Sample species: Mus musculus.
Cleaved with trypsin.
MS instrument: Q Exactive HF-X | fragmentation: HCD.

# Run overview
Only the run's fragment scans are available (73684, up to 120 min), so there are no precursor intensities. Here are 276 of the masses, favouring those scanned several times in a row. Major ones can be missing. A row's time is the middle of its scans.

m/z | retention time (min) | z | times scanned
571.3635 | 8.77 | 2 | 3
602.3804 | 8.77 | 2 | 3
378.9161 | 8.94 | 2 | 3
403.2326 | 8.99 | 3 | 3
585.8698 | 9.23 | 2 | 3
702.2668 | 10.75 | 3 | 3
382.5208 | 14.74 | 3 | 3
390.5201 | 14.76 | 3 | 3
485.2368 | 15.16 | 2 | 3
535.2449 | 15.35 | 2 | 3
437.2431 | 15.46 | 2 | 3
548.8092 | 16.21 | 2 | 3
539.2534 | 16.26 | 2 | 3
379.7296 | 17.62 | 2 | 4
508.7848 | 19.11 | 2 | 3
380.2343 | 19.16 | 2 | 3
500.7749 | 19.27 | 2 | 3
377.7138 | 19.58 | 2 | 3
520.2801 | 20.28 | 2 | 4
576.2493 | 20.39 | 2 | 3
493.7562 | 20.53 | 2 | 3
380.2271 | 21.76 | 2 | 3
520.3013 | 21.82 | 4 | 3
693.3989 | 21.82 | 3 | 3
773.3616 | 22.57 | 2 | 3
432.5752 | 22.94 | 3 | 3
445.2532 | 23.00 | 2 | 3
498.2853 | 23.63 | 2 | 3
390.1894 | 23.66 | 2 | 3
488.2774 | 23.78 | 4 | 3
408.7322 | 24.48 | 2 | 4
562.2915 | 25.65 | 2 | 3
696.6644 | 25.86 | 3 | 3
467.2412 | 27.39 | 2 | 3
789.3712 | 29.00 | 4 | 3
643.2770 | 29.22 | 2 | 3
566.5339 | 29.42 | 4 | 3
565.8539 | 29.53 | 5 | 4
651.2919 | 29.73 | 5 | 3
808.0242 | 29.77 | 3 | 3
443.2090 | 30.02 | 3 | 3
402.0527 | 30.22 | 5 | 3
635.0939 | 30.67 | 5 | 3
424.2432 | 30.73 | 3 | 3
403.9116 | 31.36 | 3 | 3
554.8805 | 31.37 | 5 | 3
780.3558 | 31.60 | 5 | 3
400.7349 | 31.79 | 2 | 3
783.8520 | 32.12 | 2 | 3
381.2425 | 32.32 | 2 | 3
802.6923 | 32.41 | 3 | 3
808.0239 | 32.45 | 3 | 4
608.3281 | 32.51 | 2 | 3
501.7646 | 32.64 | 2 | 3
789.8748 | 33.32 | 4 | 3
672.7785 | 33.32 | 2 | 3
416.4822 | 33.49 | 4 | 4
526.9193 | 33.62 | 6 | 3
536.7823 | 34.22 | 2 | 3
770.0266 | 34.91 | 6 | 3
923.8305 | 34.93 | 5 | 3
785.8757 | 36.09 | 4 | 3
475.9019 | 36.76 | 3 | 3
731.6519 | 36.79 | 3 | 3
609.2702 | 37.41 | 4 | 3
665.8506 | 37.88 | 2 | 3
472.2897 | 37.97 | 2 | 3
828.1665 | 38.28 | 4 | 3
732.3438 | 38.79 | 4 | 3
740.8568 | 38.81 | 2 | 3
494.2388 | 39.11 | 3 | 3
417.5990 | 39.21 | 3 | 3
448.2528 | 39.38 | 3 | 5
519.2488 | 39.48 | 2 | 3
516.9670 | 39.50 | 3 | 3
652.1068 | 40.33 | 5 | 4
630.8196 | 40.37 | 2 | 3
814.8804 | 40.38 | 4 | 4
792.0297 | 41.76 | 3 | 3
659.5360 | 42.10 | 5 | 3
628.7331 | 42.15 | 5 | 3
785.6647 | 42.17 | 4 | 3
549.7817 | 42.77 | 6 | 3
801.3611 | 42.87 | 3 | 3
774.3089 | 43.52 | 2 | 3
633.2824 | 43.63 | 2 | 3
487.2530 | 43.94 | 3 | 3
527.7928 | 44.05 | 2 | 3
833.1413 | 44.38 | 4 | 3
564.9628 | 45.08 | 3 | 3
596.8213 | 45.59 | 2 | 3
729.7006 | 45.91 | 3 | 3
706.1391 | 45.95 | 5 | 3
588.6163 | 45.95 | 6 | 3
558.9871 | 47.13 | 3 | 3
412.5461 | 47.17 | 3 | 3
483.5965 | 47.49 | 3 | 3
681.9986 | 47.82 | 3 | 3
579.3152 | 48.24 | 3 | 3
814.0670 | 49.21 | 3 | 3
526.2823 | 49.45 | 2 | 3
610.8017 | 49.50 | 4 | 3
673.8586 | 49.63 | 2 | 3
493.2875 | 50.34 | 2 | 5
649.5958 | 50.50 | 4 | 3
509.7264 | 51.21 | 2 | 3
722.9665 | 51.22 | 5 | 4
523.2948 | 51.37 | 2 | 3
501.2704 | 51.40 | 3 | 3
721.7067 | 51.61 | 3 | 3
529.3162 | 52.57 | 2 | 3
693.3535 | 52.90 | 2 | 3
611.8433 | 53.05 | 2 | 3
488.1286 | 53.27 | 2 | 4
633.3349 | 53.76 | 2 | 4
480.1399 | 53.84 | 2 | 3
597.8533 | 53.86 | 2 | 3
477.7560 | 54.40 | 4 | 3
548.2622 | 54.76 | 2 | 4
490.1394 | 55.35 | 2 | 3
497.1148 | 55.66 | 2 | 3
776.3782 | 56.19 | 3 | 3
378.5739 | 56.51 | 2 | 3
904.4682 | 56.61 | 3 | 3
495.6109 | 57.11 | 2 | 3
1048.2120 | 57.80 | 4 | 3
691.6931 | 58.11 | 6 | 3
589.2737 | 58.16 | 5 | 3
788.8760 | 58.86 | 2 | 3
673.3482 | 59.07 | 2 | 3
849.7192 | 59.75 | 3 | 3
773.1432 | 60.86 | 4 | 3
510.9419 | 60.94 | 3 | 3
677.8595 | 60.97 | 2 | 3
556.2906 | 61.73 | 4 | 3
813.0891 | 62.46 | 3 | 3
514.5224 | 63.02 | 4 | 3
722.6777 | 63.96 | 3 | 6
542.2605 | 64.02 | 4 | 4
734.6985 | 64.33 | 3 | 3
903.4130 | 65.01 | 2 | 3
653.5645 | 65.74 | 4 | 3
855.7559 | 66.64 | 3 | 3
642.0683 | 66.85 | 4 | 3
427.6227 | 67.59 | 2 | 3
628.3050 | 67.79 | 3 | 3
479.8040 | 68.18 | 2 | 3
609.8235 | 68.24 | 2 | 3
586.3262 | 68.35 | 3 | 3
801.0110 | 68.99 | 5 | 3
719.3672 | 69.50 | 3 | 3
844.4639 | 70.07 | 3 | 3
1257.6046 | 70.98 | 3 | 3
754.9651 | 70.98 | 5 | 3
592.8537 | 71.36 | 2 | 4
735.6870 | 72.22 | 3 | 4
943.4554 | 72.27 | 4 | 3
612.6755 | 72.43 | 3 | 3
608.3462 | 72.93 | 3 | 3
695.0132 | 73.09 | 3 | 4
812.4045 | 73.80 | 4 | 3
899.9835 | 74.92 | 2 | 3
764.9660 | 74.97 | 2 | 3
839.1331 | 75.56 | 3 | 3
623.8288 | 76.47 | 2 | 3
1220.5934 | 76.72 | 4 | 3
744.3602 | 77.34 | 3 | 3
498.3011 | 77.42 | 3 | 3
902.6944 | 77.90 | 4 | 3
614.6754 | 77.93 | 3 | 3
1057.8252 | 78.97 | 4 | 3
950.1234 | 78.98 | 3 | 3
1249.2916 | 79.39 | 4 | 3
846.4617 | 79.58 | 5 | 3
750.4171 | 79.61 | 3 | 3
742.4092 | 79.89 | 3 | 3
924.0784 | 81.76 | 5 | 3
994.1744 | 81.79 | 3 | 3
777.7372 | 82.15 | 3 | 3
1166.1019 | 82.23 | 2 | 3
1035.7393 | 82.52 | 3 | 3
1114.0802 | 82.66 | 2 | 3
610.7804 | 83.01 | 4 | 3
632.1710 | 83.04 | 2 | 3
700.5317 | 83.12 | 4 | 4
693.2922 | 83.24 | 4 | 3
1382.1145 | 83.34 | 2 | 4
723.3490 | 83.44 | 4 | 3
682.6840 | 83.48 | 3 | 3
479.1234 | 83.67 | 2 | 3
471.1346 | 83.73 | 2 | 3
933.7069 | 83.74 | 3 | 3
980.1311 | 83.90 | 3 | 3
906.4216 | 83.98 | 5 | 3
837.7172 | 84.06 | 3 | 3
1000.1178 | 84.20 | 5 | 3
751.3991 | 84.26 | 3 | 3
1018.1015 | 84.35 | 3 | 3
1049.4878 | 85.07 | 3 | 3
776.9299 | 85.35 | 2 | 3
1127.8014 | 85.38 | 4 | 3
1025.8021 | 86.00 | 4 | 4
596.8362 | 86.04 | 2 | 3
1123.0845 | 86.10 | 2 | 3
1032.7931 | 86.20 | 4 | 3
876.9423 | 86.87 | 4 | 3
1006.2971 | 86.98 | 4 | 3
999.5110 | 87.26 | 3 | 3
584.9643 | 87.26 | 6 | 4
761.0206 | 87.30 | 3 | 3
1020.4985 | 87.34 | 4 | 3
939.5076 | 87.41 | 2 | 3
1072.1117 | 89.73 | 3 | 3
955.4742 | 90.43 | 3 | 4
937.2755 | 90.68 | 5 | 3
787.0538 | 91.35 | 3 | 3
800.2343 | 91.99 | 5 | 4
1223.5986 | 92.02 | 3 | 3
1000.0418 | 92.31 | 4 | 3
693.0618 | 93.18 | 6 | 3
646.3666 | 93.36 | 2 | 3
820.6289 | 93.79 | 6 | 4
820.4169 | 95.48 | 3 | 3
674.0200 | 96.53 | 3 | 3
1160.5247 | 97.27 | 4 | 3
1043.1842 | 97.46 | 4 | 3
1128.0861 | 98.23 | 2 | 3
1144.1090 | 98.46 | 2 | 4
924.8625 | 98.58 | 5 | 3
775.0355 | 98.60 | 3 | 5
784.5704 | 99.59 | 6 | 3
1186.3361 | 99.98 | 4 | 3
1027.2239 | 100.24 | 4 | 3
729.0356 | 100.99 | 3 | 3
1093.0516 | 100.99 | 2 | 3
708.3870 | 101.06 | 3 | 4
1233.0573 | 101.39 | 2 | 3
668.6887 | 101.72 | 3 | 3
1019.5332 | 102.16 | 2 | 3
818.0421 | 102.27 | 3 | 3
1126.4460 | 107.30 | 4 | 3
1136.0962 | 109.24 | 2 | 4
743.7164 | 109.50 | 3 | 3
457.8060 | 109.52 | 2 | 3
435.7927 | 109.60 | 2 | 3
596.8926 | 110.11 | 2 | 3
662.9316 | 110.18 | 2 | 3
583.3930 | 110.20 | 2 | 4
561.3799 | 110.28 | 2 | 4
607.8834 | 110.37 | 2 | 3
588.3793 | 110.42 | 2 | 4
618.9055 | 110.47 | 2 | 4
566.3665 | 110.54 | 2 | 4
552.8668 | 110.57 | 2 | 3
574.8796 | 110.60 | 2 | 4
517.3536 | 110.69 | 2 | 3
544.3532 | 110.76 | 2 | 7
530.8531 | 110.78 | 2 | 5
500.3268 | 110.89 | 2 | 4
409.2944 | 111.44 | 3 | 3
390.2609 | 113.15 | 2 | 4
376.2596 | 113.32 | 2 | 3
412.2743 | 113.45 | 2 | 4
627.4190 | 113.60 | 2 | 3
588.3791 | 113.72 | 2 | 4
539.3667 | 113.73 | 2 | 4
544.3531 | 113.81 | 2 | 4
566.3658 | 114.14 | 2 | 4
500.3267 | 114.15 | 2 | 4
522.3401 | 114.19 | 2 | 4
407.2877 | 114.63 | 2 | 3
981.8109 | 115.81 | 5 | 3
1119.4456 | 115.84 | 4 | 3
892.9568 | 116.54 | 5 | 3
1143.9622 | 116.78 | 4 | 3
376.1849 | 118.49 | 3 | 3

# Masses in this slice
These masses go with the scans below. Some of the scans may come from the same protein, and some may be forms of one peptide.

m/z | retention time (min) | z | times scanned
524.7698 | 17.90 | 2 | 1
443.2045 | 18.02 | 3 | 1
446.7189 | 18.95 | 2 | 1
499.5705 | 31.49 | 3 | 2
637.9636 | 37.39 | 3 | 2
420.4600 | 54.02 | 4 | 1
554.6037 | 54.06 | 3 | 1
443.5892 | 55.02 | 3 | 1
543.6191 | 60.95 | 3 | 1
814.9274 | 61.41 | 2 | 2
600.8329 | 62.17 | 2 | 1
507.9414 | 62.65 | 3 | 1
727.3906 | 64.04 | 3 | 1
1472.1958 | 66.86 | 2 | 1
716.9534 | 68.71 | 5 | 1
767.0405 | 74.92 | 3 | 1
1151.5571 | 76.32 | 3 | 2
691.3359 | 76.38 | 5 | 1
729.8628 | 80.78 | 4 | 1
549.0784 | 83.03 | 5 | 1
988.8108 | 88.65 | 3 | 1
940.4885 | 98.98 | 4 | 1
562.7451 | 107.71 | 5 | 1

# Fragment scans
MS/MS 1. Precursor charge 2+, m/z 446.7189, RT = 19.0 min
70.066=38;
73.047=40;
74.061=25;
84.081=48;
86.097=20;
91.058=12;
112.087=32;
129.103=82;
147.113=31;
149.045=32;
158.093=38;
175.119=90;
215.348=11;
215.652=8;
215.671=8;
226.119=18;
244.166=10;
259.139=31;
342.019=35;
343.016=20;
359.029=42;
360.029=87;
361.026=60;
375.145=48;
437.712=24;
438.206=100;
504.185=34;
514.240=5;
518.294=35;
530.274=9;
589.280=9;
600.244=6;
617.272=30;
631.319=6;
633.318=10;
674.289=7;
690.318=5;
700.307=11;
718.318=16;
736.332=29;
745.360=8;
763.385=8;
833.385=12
Interpretation: RCDELTR
Probability: 0.99
Protein: Probable ATP-dependent RNA helicase DDX5 (Ddx5, Q61656)
Peak assignments: 438.206 (p-NH3++), 175.119 (y1+), 375.145 (b3+), 158.093 (y1-NH3+), 518.294 (y4+), 504.185 (b4+), 112.087 (immonium R-NH3), 259.139 (y2-NH3+), 617.272 (b5+), 736.332 (y6+), 74.061 (immonium T), 437.712 (p-H2O++), 86.097 (immonium L/I), 718.318 (b6+), 700.307 (b6-H2O+), 633.318 (y5+), 589.280 (a5+), 600.244 (b5-NH3+)

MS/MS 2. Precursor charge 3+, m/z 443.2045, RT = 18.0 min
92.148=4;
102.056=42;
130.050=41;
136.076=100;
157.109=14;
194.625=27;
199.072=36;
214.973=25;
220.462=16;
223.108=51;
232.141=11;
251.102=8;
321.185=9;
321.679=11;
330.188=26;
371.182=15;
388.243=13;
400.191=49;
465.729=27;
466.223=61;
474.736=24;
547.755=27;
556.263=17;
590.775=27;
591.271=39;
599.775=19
Interpretation: (ac)-SSYSSDRDRGR
Probability: 0.99
Protein: Probable ATP-dependent RNA helicase DDX5 (Ddx5, Q61656)
Peak assignments: 136.076 (immonium Y), 466.223 (y8-NH3++), 223.108 (internal SY-CO), 400.191 (y10+++), 102.056 (a1+), 130.050 (b1+), 591.271 (y10-NH3++), 199.072 (b2-H2O+), 194.625 (y3++), 465.729 (y8-H2O++), 547.755 (y9-NH3++), 590.775 (y10-H2O++), 330.188 (y5++), 474.736 (y8++), 599.775 (y10++), 556.263 (y9++), 371.182 (y9+++), 157.109 (y1-H2O+), 388.243 (y3+), 321.679 (y5-NH3++), 232.141 (y2+), 321.185 (y5-H2O++), 251.102 (internal SY)

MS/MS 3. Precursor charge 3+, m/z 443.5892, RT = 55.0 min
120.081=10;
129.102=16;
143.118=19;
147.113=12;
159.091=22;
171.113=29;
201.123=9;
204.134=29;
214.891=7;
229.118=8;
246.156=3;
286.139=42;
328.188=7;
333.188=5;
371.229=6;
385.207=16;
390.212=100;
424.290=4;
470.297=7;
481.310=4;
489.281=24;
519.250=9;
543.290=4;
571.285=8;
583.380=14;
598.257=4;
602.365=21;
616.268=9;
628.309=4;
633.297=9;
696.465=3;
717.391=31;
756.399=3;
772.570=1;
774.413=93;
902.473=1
Interpretation: KLLDLLNEGSAR
Probability: 0.99
Protein: Kinesin-like protein KIF22 (Kif22, Q3V300)
Peak assignments: 390.212 (y4+), 583.380 (b5+), 616.268 (y6-NH3+), 633.297 (y6+), 519.250 (y5+), 470.297 (b4+), 333.188 (y3+), 246.156 (y2+), 696.465 (b6+)

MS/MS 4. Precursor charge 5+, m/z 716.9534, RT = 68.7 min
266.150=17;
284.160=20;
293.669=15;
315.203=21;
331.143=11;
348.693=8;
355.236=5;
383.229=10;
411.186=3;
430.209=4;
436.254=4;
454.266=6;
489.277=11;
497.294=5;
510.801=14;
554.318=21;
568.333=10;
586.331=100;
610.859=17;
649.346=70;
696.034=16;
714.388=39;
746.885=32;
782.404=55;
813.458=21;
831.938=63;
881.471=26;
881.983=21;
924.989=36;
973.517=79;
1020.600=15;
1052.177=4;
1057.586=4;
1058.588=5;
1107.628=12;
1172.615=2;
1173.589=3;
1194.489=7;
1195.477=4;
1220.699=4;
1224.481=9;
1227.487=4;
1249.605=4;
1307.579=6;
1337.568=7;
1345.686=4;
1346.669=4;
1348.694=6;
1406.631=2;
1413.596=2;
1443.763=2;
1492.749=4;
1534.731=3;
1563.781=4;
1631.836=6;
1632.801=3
Interpretation: LEPSPESEAVEKDEDYWEVQISPELLAHGRK
Probability: 0.60
Protein: Kinesin-like protein KIF22 (Kif22, Q3V300), if the peptide is right
Peak assignments: 881.983 (y15++), 554.318 (y10++), 610.859 (y11++), 1020.600 (y9+), 510.801 (y9++), 1107.628 (y10+), 568.333 (y5+), 497.294 (y4+), 1052.177 (y27+++)

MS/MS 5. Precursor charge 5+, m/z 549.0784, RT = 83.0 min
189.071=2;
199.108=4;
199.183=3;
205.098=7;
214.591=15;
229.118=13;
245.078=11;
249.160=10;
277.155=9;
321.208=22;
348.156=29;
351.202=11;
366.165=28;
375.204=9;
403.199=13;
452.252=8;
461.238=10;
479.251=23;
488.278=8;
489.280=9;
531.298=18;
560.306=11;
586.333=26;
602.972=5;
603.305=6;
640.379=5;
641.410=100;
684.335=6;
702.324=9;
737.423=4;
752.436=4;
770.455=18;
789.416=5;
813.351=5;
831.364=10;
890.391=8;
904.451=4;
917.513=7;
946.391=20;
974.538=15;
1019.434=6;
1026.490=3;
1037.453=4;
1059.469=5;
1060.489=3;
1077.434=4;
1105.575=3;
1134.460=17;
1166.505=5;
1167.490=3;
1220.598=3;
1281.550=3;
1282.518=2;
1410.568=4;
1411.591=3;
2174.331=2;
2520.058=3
Interpretation: TTYLVLDEADRMLDMGFEPQIRK
Probability: 0.90
Protein: Probable ATP-dependent RNA helicase DDX5 (Ddx5, Q61656)
Peak assignments: 641.410 (y5+), 348.156 (b3-H2O+), 366.165 (b3+), 479.251 (b4+), 321.208 (y5++), 770.455 (y6+), 974.538 (y8+), 229.118 (internal LD), 560.306 (b5-H2O+), 245.078 (internal DE), 249.160 (internal YL-CO), 461.238 (b4-H2O+), 277.155 (internal YL), 917.513 (y7+), 205.098 (internal GF), 603.305 (y15+++ iso1), 684.335 (y17+++), 602.972 (y15+++), 752.436 (y6-H2O+), 1105.575 (y9+), 1220.598 (y10+), 189.071 (internal MG)

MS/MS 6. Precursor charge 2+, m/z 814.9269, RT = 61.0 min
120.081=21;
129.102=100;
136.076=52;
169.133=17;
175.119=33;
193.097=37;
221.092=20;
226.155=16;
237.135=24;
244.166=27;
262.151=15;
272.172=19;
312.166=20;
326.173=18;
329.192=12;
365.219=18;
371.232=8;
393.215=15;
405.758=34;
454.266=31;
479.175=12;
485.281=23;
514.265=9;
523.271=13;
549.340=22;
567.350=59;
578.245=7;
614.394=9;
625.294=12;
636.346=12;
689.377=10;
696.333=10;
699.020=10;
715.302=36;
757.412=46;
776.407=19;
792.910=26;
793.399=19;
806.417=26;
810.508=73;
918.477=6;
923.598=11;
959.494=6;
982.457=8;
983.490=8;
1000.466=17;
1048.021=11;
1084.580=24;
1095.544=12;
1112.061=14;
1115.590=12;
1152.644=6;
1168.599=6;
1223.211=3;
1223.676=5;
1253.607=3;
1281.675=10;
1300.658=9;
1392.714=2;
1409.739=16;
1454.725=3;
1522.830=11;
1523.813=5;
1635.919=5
Interpretation: DLERGVEICIATPGR
Probability: 0.90
Protein: Probable ATP-dependent RNA helicase DDX5 (Ddx5, Q61656) (or a close relative)
Peak assignments: 757.412 (y14++), 175.119 (y1+), 806.417 (p-NH3++), 312.166 (y3-NH3+), 636.346 (y12++), 329.192 (y3+), 1115.590 (y11+), 514.265 (b4+), 1300.658 (b12+), 959.494 (y9+), 1454.725 (b14+)
Further peaks fit a co-eluting peptide: GYEEVHVPALKPKPFGSEEQLLPVEKLPK, charge 4, m/z 815.45; its peaks: 221.092 (b2+), 244.166 (y2+), 479.175 (b4+), 578.245 (b5+), 715.302 (b6+), 810.508 (y7+), 923.598 (y8+), 982.457 (b9+), 1095.544 (b10+)

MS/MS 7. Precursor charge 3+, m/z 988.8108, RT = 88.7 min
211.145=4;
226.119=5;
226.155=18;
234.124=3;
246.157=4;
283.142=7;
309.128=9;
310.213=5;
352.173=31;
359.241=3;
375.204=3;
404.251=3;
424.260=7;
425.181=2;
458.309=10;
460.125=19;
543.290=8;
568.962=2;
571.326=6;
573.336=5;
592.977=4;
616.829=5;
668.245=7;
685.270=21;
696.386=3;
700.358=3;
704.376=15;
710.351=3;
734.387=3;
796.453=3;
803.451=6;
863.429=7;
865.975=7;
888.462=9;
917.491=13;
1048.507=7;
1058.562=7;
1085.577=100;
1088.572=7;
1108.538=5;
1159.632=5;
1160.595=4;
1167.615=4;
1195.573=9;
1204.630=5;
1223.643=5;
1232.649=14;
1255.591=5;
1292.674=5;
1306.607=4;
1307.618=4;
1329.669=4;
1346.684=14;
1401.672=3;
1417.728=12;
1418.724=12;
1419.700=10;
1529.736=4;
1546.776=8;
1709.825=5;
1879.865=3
Interpretation: GHNC(triox)PKPVLNFYEANFPANVMDVIAR
Probability: 0.85
Protein: Probable ATP-dependent RNA helicase DDX5 (Ddx5, Q61656)
Peak assignments: 1085.577 (y10+), 685.270 (b6+), 460.125 (b4+), 226.155 (internal PK), 704.376 (y6+), 1346.684 (y12+), 1232.649 (y11+), 917.491 (y8+), 1418.724 (y13+ iso1), 1417.728 (y13+), 458.309 (y4+), 309.128 (b3+), 543.290 (y10++), 1546.776 (y14+), 283.142 (internal PAN), 668.245 (b6-NH3+), 803.451 (y7+), 571.326 (internal PVLNF), 1255.591 (b11+), 573.336 (y5+), 1108.538 (b10+), 1204.630 (y21++), 1709.825 (y15+), 310.213 (internal PVL), 616.829 (y11++), 1529.736 (y14-NH3+), 246.157 (y2+), 1329.669 (y12-NH3+), 734.387 (internal PVLNFY), 359.241 (y3+), 700.358 (y13-H2O++), 375.204 (internal LNF), 1879.865 (b16+), 425.181 (internal NFY)

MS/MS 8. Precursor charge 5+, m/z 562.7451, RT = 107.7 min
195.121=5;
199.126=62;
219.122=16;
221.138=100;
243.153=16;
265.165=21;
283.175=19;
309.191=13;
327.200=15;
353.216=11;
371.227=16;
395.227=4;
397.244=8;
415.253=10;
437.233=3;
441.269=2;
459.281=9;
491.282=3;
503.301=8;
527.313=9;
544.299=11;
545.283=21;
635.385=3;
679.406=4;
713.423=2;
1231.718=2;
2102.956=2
Interpretation: none found

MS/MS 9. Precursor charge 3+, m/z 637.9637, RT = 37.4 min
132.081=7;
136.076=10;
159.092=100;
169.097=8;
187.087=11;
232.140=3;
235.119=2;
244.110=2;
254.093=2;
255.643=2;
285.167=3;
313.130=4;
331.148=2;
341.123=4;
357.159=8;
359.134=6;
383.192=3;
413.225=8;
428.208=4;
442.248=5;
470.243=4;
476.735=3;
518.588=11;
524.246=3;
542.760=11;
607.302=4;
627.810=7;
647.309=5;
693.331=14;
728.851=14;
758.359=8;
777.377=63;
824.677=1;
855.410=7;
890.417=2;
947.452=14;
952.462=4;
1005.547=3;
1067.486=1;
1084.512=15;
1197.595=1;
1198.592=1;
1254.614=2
Interpretation: DGWPAMGIHGDKSQQER
Probability: 0.99
Protein: Probable ATP-dependent RNA helicase DDX5 (Ddx5, Q61656)
Peak assignments: 159.092 (immonium W), 777.377 (y14++), 1084.512 (y9+), 693.331 (y12++), 947.452 (y8+), 728.851 (y13++), 542.760 (y9++), 518.588 (y14+++), 169.097 (internal PA), 357.159 (internal PAMG), 627.810 (y11++), 359.134 (b3+), 647.309 (y5+), 607.302 (internal PAMGIH), 470.243 (internal PAMGI), 341.123 (b3-H2O+), 1254.614 (y11+), 1067.486 (y9-NH3+), 1198.592 (y10+ iso1), 1197.595 (y10+)

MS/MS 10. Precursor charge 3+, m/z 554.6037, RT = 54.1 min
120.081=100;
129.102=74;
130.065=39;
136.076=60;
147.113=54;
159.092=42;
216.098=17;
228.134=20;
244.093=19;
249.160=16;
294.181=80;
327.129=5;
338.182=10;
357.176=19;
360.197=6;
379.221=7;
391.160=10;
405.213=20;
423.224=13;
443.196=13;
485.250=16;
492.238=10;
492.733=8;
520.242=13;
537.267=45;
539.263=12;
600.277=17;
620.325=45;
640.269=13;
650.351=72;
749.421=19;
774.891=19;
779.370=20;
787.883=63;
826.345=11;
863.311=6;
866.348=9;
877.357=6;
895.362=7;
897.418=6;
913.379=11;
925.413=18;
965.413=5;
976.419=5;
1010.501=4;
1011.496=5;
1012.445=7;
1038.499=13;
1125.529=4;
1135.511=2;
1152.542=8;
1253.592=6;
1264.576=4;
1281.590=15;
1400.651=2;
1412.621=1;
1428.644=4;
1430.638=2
Interpretation: SQQ(-nh3)ERDWVLNEFK
Probability: 0.70
Protein: Probable ATP-dependent RNA helicase DDX5 (Ddx5, Q61656), if the peptide is right
Peak assignments: 120.081 (immonium F), 294.181 (y2+), 129.102 (y1-H2O+), 650.351 (y5+), 787.883 (y12++), 147.113 (y1+), 537.267 (y4+), 159.092 (immonium W), 405.213 (y3-H2O+), 228.134 (internal LN), 779.370 (y12-NH3++), 244.093 (internal NE), 749.421 (y6+), 357.176 (internal LNE), 216.098 (b2+), 520.242 (y4-NH3+), 423.224 (y3+), 913.379 (b7+), 391.160 (internal NEF), 1012.445 (b8+), 895.362 (b7-H2O+), 327.129 (b3+), 1125.529 (b9+)

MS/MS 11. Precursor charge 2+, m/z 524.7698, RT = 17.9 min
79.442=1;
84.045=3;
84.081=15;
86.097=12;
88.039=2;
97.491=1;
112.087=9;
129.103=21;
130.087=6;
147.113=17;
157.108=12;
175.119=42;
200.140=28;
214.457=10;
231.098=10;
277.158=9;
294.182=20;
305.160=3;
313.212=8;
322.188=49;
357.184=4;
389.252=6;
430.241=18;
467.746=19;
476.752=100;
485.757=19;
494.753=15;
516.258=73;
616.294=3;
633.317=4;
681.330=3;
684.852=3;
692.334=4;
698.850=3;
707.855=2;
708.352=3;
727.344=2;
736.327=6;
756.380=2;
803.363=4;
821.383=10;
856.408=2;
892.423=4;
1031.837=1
Against scan 1, the neutral mass is about 156.10 Da heavier. Recurring here: scan 1's y1+, y5+ and y6+.
Interpretation: RRCDELTR
Probability: 0.99
Protein: Probable ATP-dependent RNA helicase DDX5 (Ddx5, Q61656)
Peak assignments: 516.258 (p-NH3++), 175.119 (y1+), 157.108 (y1-H2O+), 86.097 (immonium L/I), 112.087 (immonium R-NH3), 313.212 (b2+), 389.252 (y3+), 736.327 (y6+), 892.423 (y7+), 633.317 (y5+), 84.045 (immonium E-H2O), 616.294 (y5-NH3+), 88.039 (immonium D), 856.408 (b7-H2O+)

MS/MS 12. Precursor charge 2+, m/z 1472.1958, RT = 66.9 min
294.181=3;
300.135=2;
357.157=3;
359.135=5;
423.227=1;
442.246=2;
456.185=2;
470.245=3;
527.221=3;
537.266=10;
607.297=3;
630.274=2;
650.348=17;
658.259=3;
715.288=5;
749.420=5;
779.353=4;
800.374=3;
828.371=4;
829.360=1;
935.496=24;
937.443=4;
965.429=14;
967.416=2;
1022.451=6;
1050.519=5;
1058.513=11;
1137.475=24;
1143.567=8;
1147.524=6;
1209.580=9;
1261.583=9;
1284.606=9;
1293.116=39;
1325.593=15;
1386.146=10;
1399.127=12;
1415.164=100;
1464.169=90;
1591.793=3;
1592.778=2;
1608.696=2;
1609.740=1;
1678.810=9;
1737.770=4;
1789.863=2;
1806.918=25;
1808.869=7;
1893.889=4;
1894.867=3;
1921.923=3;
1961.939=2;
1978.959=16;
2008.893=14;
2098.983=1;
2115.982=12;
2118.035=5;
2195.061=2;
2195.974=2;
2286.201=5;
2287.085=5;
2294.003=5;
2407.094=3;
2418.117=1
Relative to scan 9, this peptide measures about 1031.51 Da heavier. Shared peaks include scan 9's b3+. Moved by the same mass, divided by the ion's charge: that scan's y5+ to 1678.810 (y13+ here), y8+ to 1978.959 (y16+ here), y9+ to 2115.982 (y17+ here), y9++ to 1058.513 (y17++ here), y11++ to 1143.567 (y19++ here).
Interpretation: DGWPAMGIHGDKSQQERDWVLNEFK
Probability: 0.99
Protein: Probable ATP-dependent RNA helicase DDX5 (Ddx5, Q61656)
Peak assignments: 1293.116 (y22++), 1806.918 (y14+), 935.496 (y7+), 1137.475 (b11+), 650.348 (y5+), 1978.959 (y16+), 1325.593 (b23++), 965.429 (b9+), 2008.893 (b18+), 1399.127 (b24++), 2115.982 (y17+), 1058.513 (y17++), 537.266 (y4+), 1386.146 (y23++), 1284.606 (y22-NH3++), 1678.810 (y13+), 1143.567 (y19++), 1022.451 (b10+), 1147.524 (b20++), 1050.519 (y8+), 715.288 (b7+), 359.135 (b3+), 749.420 (y6+), 2294.003 (b20+), 828.371 (b8+), 1737.770 (b16+), 1893.889 (b17+), 1921.923 (y15+), 1591.793 (y12+), 800.374 (a8+), 294.181 (y2+), 527.221 (b5+), 607.297 (internal PAMGIH), 658.259 (b6+), 470.245 (internal PAMGI), 2407.094 (b21+), 357.157 (internal PAMG), 1789.863 (y14-NH3+), 1961.939 (y16-NH3+), 1608.696 (b15+), 300.135 (internal PAM), 456.185 (b4+), 2098.983 (y17-NH3+), 423.227 (y3+)

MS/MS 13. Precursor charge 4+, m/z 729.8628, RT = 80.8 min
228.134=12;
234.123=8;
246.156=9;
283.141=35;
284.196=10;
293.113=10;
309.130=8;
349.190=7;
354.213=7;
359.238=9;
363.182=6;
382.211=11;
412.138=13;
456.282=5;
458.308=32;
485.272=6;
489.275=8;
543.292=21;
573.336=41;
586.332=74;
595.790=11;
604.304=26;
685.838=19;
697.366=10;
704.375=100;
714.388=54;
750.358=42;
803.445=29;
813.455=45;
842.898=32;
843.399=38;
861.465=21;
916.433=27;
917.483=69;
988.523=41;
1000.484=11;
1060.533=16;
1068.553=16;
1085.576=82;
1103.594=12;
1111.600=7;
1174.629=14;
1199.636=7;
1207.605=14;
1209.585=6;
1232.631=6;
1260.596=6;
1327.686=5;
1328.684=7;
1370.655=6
Against scan 7, the neutral mass is about 47.99 Da lighter. The peaks in common include that scan's y3+, y4+, y5+, y6+, y7+, y8+, y10+ and y10++. Shifted by that mass: scan 7's b4+ to 412.138, b10+ to 1060.533, b11+ to 1207.605.
Interpretation: GHNCPKPVLNFYEANFPANVMDVIAR
Probability: 0.99
Protein: Probable ATP-dependent RNA helicase DDX5 (Ddx5, Q61656)
Peak assignments: 704.375 (y6+), 1085.576 (y10+), 917.483 (y8+), 750.358 (b13++), 988.523 (y9+), 573.336 (y5+), 843.399 (b15++ iso1), 283.141 (internal PAN), 458.308 (y4+), 842.898 (b15++), 803.445 (y7+), 916.433 (b16++), 604.304 (b11++), 543.292 (y10++), 685.838 (b12++), 1068.553 (y10-NH3+), 1060.533 (b10+), 1207.605 (b11+), 412.138 (b4+), 228.134 (internal LN), 595.790 (b11-NH3++), 1000.484 (b18++), 382.211 (internal PANV), 284.196 (internal VIA), 293.113 (internal YE), 246.156 (y2+), 359.238 (y3+), 309.130 (b3+), 1328.684 (y12-H2O+), 1370.655 (b12+)

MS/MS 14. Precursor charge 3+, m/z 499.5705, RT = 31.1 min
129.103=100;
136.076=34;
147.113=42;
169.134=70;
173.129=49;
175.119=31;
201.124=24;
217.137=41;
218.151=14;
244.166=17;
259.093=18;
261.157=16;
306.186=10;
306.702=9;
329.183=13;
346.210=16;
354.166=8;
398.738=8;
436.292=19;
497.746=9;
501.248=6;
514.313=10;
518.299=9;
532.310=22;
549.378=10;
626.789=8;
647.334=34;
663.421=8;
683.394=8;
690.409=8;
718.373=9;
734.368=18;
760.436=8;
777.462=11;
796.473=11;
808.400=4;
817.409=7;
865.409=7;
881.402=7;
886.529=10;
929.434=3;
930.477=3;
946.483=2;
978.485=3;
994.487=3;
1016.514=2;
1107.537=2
Interpretation: LMEEIM(ox)SEKENK
Probability: 0.99
Protein: Probable ATP-dependent RNA helicase DDX5 (Ddx5, Q61656)
Peak assignments: 129.103 (y1-H2O+), 147.113 (y1+), 217.137 (a2+), 647.334 (y5+), 734.368 (y6+), 261.157 (y2+), 497.746 (y8++), 518.299 (y4+), 626.789 (y10++), 817.409 (y7-CH4SO+), 881.402 (y7+), 994.487 (y8+)
Further peaks fit a co-eluting peptide: KPPLLNNADSVQAK, charge 3, m/z 498.95; its peaks: 218.151 (y2+), 346.210 (y3+), 436.292 (b4+), 532.310 (y5+), 549.378 (b5+), 663.421 (b6+), 718.373 (y7+), 777.462 (b7+)

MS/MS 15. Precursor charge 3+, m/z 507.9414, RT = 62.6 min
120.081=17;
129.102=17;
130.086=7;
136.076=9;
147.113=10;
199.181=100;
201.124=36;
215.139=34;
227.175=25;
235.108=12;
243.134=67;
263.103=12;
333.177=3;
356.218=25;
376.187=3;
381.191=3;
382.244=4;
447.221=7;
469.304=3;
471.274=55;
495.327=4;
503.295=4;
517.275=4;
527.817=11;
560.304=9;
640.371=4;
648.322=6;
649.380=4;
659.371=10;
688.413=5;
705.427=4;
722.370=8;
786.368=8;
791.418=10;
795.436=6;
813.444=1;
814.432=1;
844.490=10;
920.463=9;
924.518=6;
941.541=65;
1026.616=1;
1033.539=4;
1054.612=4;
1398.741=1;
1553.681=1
Interpretation: LIDFLECGKTNLR
Probability: 0.99
Protein: Probable ATP-dependent RNA helicase DDX5 (Ddx5, Q61656)
Peak assignments: 199.181 (a2+), 227.175 (b2+), 120.081 (immonium F), 791.418 (y7+), 920.463 (y8+), 648.322 (y11++), 688.413 (y6+), 517.275 (y9++), 503.295 (y4+), 1033.539 (y9+), 376.187 (internal IDF)
Further peaks fit a co-eluting peptide: LLELLPGKVLNGEK, charge 3, m/z 508.31; its peaks: 147.113 (y1+), 333.177 (y3+), 356.218 (b3+), 447.221 (y4+), 469.304 (b4+), 560.304 (y5+), 659.371 (y6+), 844.490 (y8+), 941.541 (y9+)

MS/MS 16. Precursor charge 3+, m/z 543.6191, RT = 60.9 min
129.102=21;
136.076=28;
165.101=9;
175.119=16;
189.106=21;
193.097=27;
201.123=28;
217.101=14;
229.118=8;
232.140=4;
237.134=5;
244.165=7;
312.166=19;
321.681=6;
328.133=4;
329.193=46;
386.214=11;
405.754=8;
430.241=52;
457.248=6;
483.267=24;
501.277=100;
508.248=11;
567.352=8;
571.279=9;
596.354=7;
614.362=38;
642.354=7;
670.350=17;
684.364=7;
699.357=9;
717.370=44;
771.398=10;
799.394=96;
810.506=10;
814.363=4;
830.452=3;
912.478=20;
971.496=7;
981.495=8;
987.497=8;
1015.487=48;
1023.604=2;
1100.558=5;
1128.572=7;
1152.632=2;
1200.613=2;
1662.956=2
Interpretation: DLERGVEICIATPGR
Probability: 0.99
Protein: Probable ATP-dependent RNA helicase DDX5 (Ddx5, Q61656) (or a close relative)
Peak assignments: 501.277 (y5+), 799.394 (b7+), 430.241 (y4+), 1015.487 (b9+), 329.193 (y3+), 717.370 (y7+), 614.362 (y6+), 201.123 (a2+), 483.267 (y5-H2O+), 189.106 (internal IC-CO), 912.478 (b8+), 312.166 (y3-NH3+), 670.350 (b6+), 175.119 (y1+), 217.101 (internal IC), 508.248 (b9++), 771.398 (a7+), 571.279 (b5+), 699.357 (b13++), 165.101 (y3++), 987.497 (a9+), 229.118 (b2+), 642.354 (a6+), 596.354 (y6-H2O+), 1128.572 (b10+), 232.140 (y2+), 830.452 (y8+)

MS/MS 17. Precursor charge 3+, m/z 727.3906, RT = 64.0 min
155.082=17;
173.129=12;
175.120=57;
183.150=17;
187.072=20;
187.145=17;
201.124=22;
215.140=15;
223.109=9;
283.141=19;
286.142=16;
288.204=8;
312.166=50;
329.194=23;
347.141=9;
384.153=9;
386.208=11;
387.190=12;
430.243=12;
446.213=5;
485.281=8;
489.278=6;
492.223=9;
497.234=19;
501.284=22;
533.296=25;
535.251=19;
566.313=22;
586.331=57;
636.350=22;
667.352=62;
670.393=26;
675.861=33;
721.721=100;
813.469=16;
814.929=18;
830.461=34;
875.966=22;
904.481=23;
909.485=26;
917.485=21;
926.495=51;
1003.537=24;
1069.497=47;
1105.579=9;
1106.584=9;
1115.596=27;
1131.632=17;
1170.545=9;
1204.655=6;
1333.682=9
Relative to scan 6, the neutral mass is about 551.31 Da heavier. Shared peaks include that scan's y1+, y3+, y11+ and y12++.
Interpretation: GPQIRDLERGVEICIATPGR
Probability: 0.99
Protein: Probable ATP-dependent RNA helicase DDX5 (Ddx5, Q61656) (or a close relative)
Peak assignments: 721.721 (p-NH3+++), 667.352 (b6+), 175.120 (y1+), 926.495 (b17++), 312.166 (y3-NH3+), 830.461 (y8+), 675.861 (b12++), 1115.596 (y11+), 909.485 (b8+), 533.296 (b9++), 1003.537 (b19++), 329.194 (y3+), 875.966 (b16++), 636.350 (y12++), 501.284 (y5+), 917.485 (b17-H2O++), 283.141 (b3+), 814.929 (y15++), 155.082 (b2+), 286.142 (internal GVE), 430.243 (y4+), 1333.682 (b12-NH3+), 1106.584 (b10-NH3+ iso1), 1105.579 (b10-NH3+), 1204.655 (b11-NH3+)

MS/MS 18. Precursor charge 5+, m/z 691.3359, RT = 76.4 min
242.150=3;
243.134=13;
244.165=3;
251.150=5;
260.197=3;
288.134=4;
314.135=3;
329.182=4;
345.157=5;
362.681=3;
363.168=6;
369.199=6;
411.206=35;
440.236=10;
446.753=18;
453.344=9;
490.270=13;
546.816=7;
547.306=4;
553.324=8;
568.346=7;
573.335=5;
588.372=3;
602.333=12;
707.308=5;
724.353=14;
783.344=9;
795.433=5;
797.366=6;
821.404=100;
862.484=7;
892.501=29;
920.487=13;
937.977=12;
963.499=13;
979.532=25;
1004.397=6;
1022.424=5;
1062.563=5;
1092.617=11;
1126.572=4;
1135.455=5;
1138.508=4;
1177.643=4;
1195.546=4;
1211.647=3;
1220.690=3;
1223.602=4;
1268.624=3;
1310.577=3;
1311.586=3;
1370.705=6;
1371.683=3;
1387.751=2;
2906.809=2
Interpretation: LEPSPESEAVEKDEDYWEVQISPELLAHGR
Probability: 0.90
Protein: Kinesin-like protein KIF22 (Kif22, Q3V300)
Peak assignments: 892.501 (y8+), 979.532 (y9+), 446.753 (y8++), 243.134 (b2+), 490.270 (y9++), 602.333 (y11-NH3++), 1092.617 (y10+), 440.236 (y4+), 553.324 (y5+), 546.816 (y10++), 369.199 (y3+), 329.182 (internal QIS), 314.135 (internal EPS)

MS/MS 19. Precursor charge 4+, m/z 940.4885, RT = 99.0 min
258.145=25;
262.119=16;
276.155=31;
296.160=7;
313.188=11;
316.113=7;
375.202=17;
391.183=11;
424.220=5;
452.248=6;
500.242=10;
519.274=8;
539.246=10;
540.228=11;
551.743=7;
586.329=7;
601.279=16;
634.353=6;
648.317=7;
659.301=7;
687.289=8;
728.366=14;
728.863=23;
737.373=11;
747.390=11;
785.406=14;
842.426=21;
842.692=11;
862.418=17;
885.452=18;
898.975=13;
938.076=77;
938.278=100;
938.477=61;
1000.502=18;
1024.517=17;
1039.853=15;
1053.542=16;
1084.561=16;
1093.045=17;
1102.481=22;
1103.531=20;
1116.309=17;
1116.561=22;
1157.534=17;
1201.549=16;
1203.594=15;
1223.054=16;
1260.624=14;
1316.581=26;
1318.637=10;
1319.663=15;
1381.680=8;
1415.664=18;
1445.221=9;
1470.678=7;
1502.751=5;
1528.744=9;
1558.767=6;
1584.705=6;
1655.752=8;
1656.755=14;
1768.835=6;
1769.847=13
Interpretation: DYIHINIGALELSANHNILQIVDVCHDVEKDEK at M+1
Probability: 0.85
Protein: Probable ATP-dependent RNA helicase DDX5 (Ddx5, Q61656)
Peak assignments: 938.477 (b17++), 276.155 (y2+), 1316.581 (y11+), 258.145 (y2-H2O+), 1102.481 (y9+), 1415.664 (y12+), 885.452 (y15++), 862.418 (y7+), 1201.549 (y10+), 601.279 (y10++), 1203.594 (y21++), 1769.847 (y15+), 391.183 (y3+), 747.390 (y6+), 500.242 (y8++), 1528.744 (y13+), 1445.221 (y26++), 519.274 (y4+), 648.317 (y5+), 551.743 (y9++), 1558.767 (y28++)

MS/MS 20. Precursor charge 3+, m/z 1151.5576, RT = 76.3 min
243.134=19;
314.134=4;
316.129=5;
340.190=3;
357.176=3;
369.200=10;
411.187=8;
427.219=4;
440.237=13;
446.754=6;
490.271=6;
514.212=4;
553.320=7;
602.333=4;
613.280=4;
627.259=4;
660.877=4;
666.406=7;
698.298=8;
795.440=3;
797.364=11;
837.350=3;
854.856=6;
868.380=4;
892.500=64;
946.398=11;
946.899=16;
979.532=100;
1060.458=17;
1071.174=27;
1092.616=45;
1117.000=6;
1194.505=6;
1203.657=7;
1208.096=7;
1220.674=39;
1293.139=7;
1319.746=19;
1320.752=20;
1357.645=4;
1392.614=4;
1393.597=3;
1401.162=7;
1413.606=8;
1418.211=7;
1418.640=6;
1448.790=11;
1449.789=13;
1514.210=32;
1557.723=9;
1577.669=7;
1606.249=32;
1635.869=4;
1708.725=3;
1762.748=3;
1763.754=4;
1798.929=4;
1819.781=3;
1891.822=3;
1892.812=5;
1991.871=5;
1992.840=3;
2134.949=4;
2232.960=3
Same neutral mass as scan 18, in a different charge state and at about the same time. The peaks in common include that scan's y3+, y4+, y5+, y8+, y8++, y9+, y9++ and y10+.
Interpretation: LEPSPESEAVEKDEDYWEVQISPELLAHGR
Probability: 0.90
Protein: Kinesin-like protein KIF22 (Kif22, Q3V300)
Peak assignments: 979.532 (y9+), 892.500 (y8+), 1092.616 (y10+), 1220.674 (y11+), 1320.752 (y12+ iso1), 1319.746 (y12+), 243.134 (b2+), 1449.789 (y13+ iso1), 440.237 (y4+), 1448.790 (y13+), 369.200 (y3+), 411.187 (internal EPSP), 553.320 (y5+), 666.406 (y6+), 1203.657 (y11-NH3+), 1117.000 (b19++), 490.271 (y9++), 446.754 (y8++), 316.129 (internal WE), 602.333 (y11-NH3++), 627.259 (internal PSPESE), 314.134 (internal EPS), 613.280 (internal PESEAV), 427.219 (b4+), 514.212 (internal PESEA), 357.176 (internal EVQ), 340.190 (b3+), 795.440 (y7+)

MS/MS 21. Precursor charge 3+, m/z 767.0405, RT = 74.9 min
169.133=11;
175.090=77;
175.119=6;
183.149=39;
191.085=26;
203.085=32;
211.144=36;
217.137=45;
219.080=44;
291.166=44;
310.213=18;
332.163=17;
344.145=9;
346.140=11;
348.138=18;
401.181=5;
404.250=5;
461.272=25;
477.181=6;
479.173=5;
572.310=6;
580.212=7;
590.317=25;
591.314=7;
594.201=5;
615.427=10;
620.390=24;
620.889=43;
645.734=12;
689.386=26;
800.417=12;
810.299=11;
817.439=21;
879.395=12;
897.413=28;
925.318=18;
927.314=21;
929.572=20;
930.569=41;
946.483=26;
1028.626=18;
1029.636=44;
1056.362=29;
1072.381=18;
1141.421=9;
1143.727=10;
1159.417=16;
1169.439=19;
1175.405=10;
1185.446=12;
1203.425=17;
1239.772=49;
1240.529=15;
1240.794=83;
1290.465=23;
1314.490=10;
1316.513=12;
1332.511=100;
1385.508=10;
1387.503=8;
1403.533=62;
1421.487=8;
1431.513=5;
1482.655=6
Interpretation: ELHGPFSEVEDLEQVEGISGK
Probability: 0.90
Protein: Kinesin-like protein KIF22 (Kif22, Q3V300)
Peak assignments: 291.166 (y3+), 897.413 (b8+), 946.483 (y9+), 689.386 (y7+), 590.317 (y6+), 461.272 (y5+), 817.439 (y8+), 332.163 (b6-H2O++), 1240.529 (b11+), 800.417 (y8-NH3+), 879.395 (b8-H2O+), 572.310 (y6-H2O+), 1482.655 (b13+), 404.250 (y4+)

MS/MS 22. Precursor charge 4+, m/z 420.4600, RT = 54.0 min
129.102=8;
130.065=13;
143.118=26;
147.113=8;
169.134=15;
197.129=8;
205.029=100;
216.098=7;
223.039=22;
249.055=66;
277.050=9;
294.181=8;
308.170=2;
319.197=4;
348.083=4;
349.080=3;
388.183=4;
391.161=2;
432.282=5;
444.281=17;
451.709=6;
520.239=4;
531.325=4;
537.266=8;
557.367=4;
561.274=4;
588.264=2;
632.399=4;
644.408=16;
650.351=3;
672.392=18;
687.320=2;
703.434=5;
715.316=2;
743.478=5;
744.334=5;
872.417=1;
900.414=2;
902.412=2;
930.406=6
Compared with scan 12, this peptide measures about 1264.57 Da lighter. Recurring here: that scan's y2+, y4+ and y5+. Moved by the same mass: that scan's b18+ to 744.334 (b6+ here).
Interpretation: SQQERDWVLNEFK
Probability: 0.90
Protein: Probable ATP-dependent RNA helicase DDX5 (Ddx5, Q61656)
Peak assignments: 537.266 (y4+), 129.102 (y1-H2O+), 147.113 (y1+), 294.181 (y2+), 216.098 (b2+), 930.406 (b7+), 744.334 (b6+), 520.239 (y4-NH3+), 650.351 (y5+), 902.412 (a7+)
Further peaks fit a co-eluting peptide: STAQVAASLLATK, charge 3, m/z 420.91; its peaks: 319.197 (y3+), 388.183 (b4+), 432.282 (y4+), 632.399 (y6+), 703.434 (y7+)

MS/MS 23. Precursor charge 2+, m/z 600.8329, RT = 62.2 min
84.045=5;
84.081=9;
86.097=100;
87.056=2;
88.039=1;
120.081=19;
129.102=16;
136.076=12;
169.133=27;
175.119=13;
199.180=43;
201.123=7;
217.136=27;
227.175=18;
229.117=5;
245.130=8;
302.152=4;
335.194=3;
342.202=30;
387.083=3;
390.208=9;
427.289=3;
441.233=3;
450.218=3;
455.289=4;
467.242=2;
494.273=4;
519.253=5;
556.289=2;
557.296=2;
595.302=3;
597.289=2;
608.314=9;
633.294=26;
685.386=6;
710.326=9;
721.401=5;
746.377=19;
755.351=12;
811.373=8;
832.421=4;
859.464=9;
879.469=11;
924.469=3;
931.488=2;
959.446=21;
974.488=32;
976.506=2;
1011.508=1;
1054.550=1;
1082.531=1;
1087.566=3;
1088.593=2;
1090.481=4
Against scan 3, the neutral mass is about 128.09 Da lighter. Recurring here: scan 3's y4+, y5+ and y6+. Moved by the same mass: that scan's b4+ to 342.202 (b3+ here), b5+ to 455.289 (b4+ here).
Interpretation: LLDLLNEGSAR
Probability: 0.99
Protein: Kinesin-like protein KIF22 (Kif22, Q3V300)
Peak assignments: 86.097 (immonium L/I), 199.180 (a2+), 974.488 (y9+), 342.202 (b3+), 633.294 (y6+), 746.377 (y7+), 227.175 (b2+), 175.119 (y1+), 859.464 (y8+), 390.208 (y4+), 201.123 (internal LD-CO), 519.253 (y5+), 229.117 (internal LD), 84.045 (immonium E-H2O), 455.289 (b4+), 1087.566 (y10+), 427.289 (a4+), 87.056 (immonium N), 88.039 (immonium D)

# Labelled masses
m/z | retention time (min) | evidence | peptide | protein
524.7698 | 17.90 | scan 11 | RRCDELTR | Ddx5
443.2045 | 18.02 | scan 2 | (ac)-SSYSSDRDRGR | Ddx5
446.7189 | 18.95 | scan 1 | RCDELTR | Ddx5
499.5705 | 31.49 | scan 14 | LMEEIM(ox)SEKENK | Ddx5
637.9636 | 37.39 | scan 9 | DGWPAMGIHGDKSQQER | Ddx5
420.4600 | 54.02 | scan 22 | SQQERDWVLNEFK | Ddx5
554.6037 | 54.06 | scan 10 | SQQ(-nh3)ERDWVLNEFK (uncertain) | Ddx5, if the peptide is right
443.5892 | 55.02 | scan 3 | KLLDLLNEGSAR | Kif22
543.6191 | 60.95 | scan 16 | DLERGVEICIATPGR | Ddx5 (or a close relative)
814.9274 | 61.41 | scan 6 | DLERGVEICIATPGR | Ddx5 (or a close relative)
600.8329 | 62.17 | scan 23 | LLDLLNEGSAR | Kif22
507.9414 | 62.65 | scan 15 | LIDFLECGKTNLR | Ddx5
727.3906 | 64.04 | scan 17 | GPQIRDLERGVEICIATPGR | Ddx5 (or a close relative)
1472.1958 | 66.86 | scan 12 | DGWPAMGIHGDKSQQERDWVLNEFK | Ddx5
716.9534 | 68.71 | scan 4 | LEPSPESEAVEKDEDYWEVQISPELLAHGRK (uncertain) | Kif22, if the peptide is right
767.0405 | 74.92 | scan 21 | ELHGPFSEVEDLEQVEGISGK | Kif22
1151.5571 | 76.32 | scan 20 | LEPSPESEAVEKDEDYWEVQISPELLAHGR | Kif22
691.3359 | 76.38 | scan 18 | LEPSPESEAVEKDEDYWEVQISPELLAHGR | Kif22
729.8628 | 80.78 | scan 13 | GHNCPKPVLNFYEANFPANVMDVIAR | Ddx5
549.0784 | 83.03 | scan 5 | TTYLVLDEADRMLDMGFEPQIRK | Ddx5
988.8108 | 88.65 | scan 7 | GHNC(triox)PKPVLNFYEANFPANVMDVIAR | Ddx5
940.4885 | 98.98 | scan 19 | DYIHINIGALELSANHNILQIVDVCHDVEKDEK at M+1 | Ddx5
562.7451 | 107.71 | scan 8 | no label | -

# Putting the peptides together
- Scans 1, 2, 5, 6, 7, 9, 11, 12, 13, 14, 15, 16, 17, 19 and 22: 13 peptides of Probable ATP-dependent RNA helicase DDX5 (Ddx5, Q61656). These scans cover residues 2-12, 86-111, 208-240, 242-264, 296-328, 332-343, 352-359 and 364-388 of its 614 residues. 2 of the peptides could also come from a close relative. Scan 10 may belong here too.
- Scans 3, 18, 20, 21 and 23: 4 peptides of Kinesin-like protein KIF22 (Kif22, Q3V300). These scans cover residues 555-584, 586-597 and 618-638 of its 660 residues. Scan 4 may belong here too.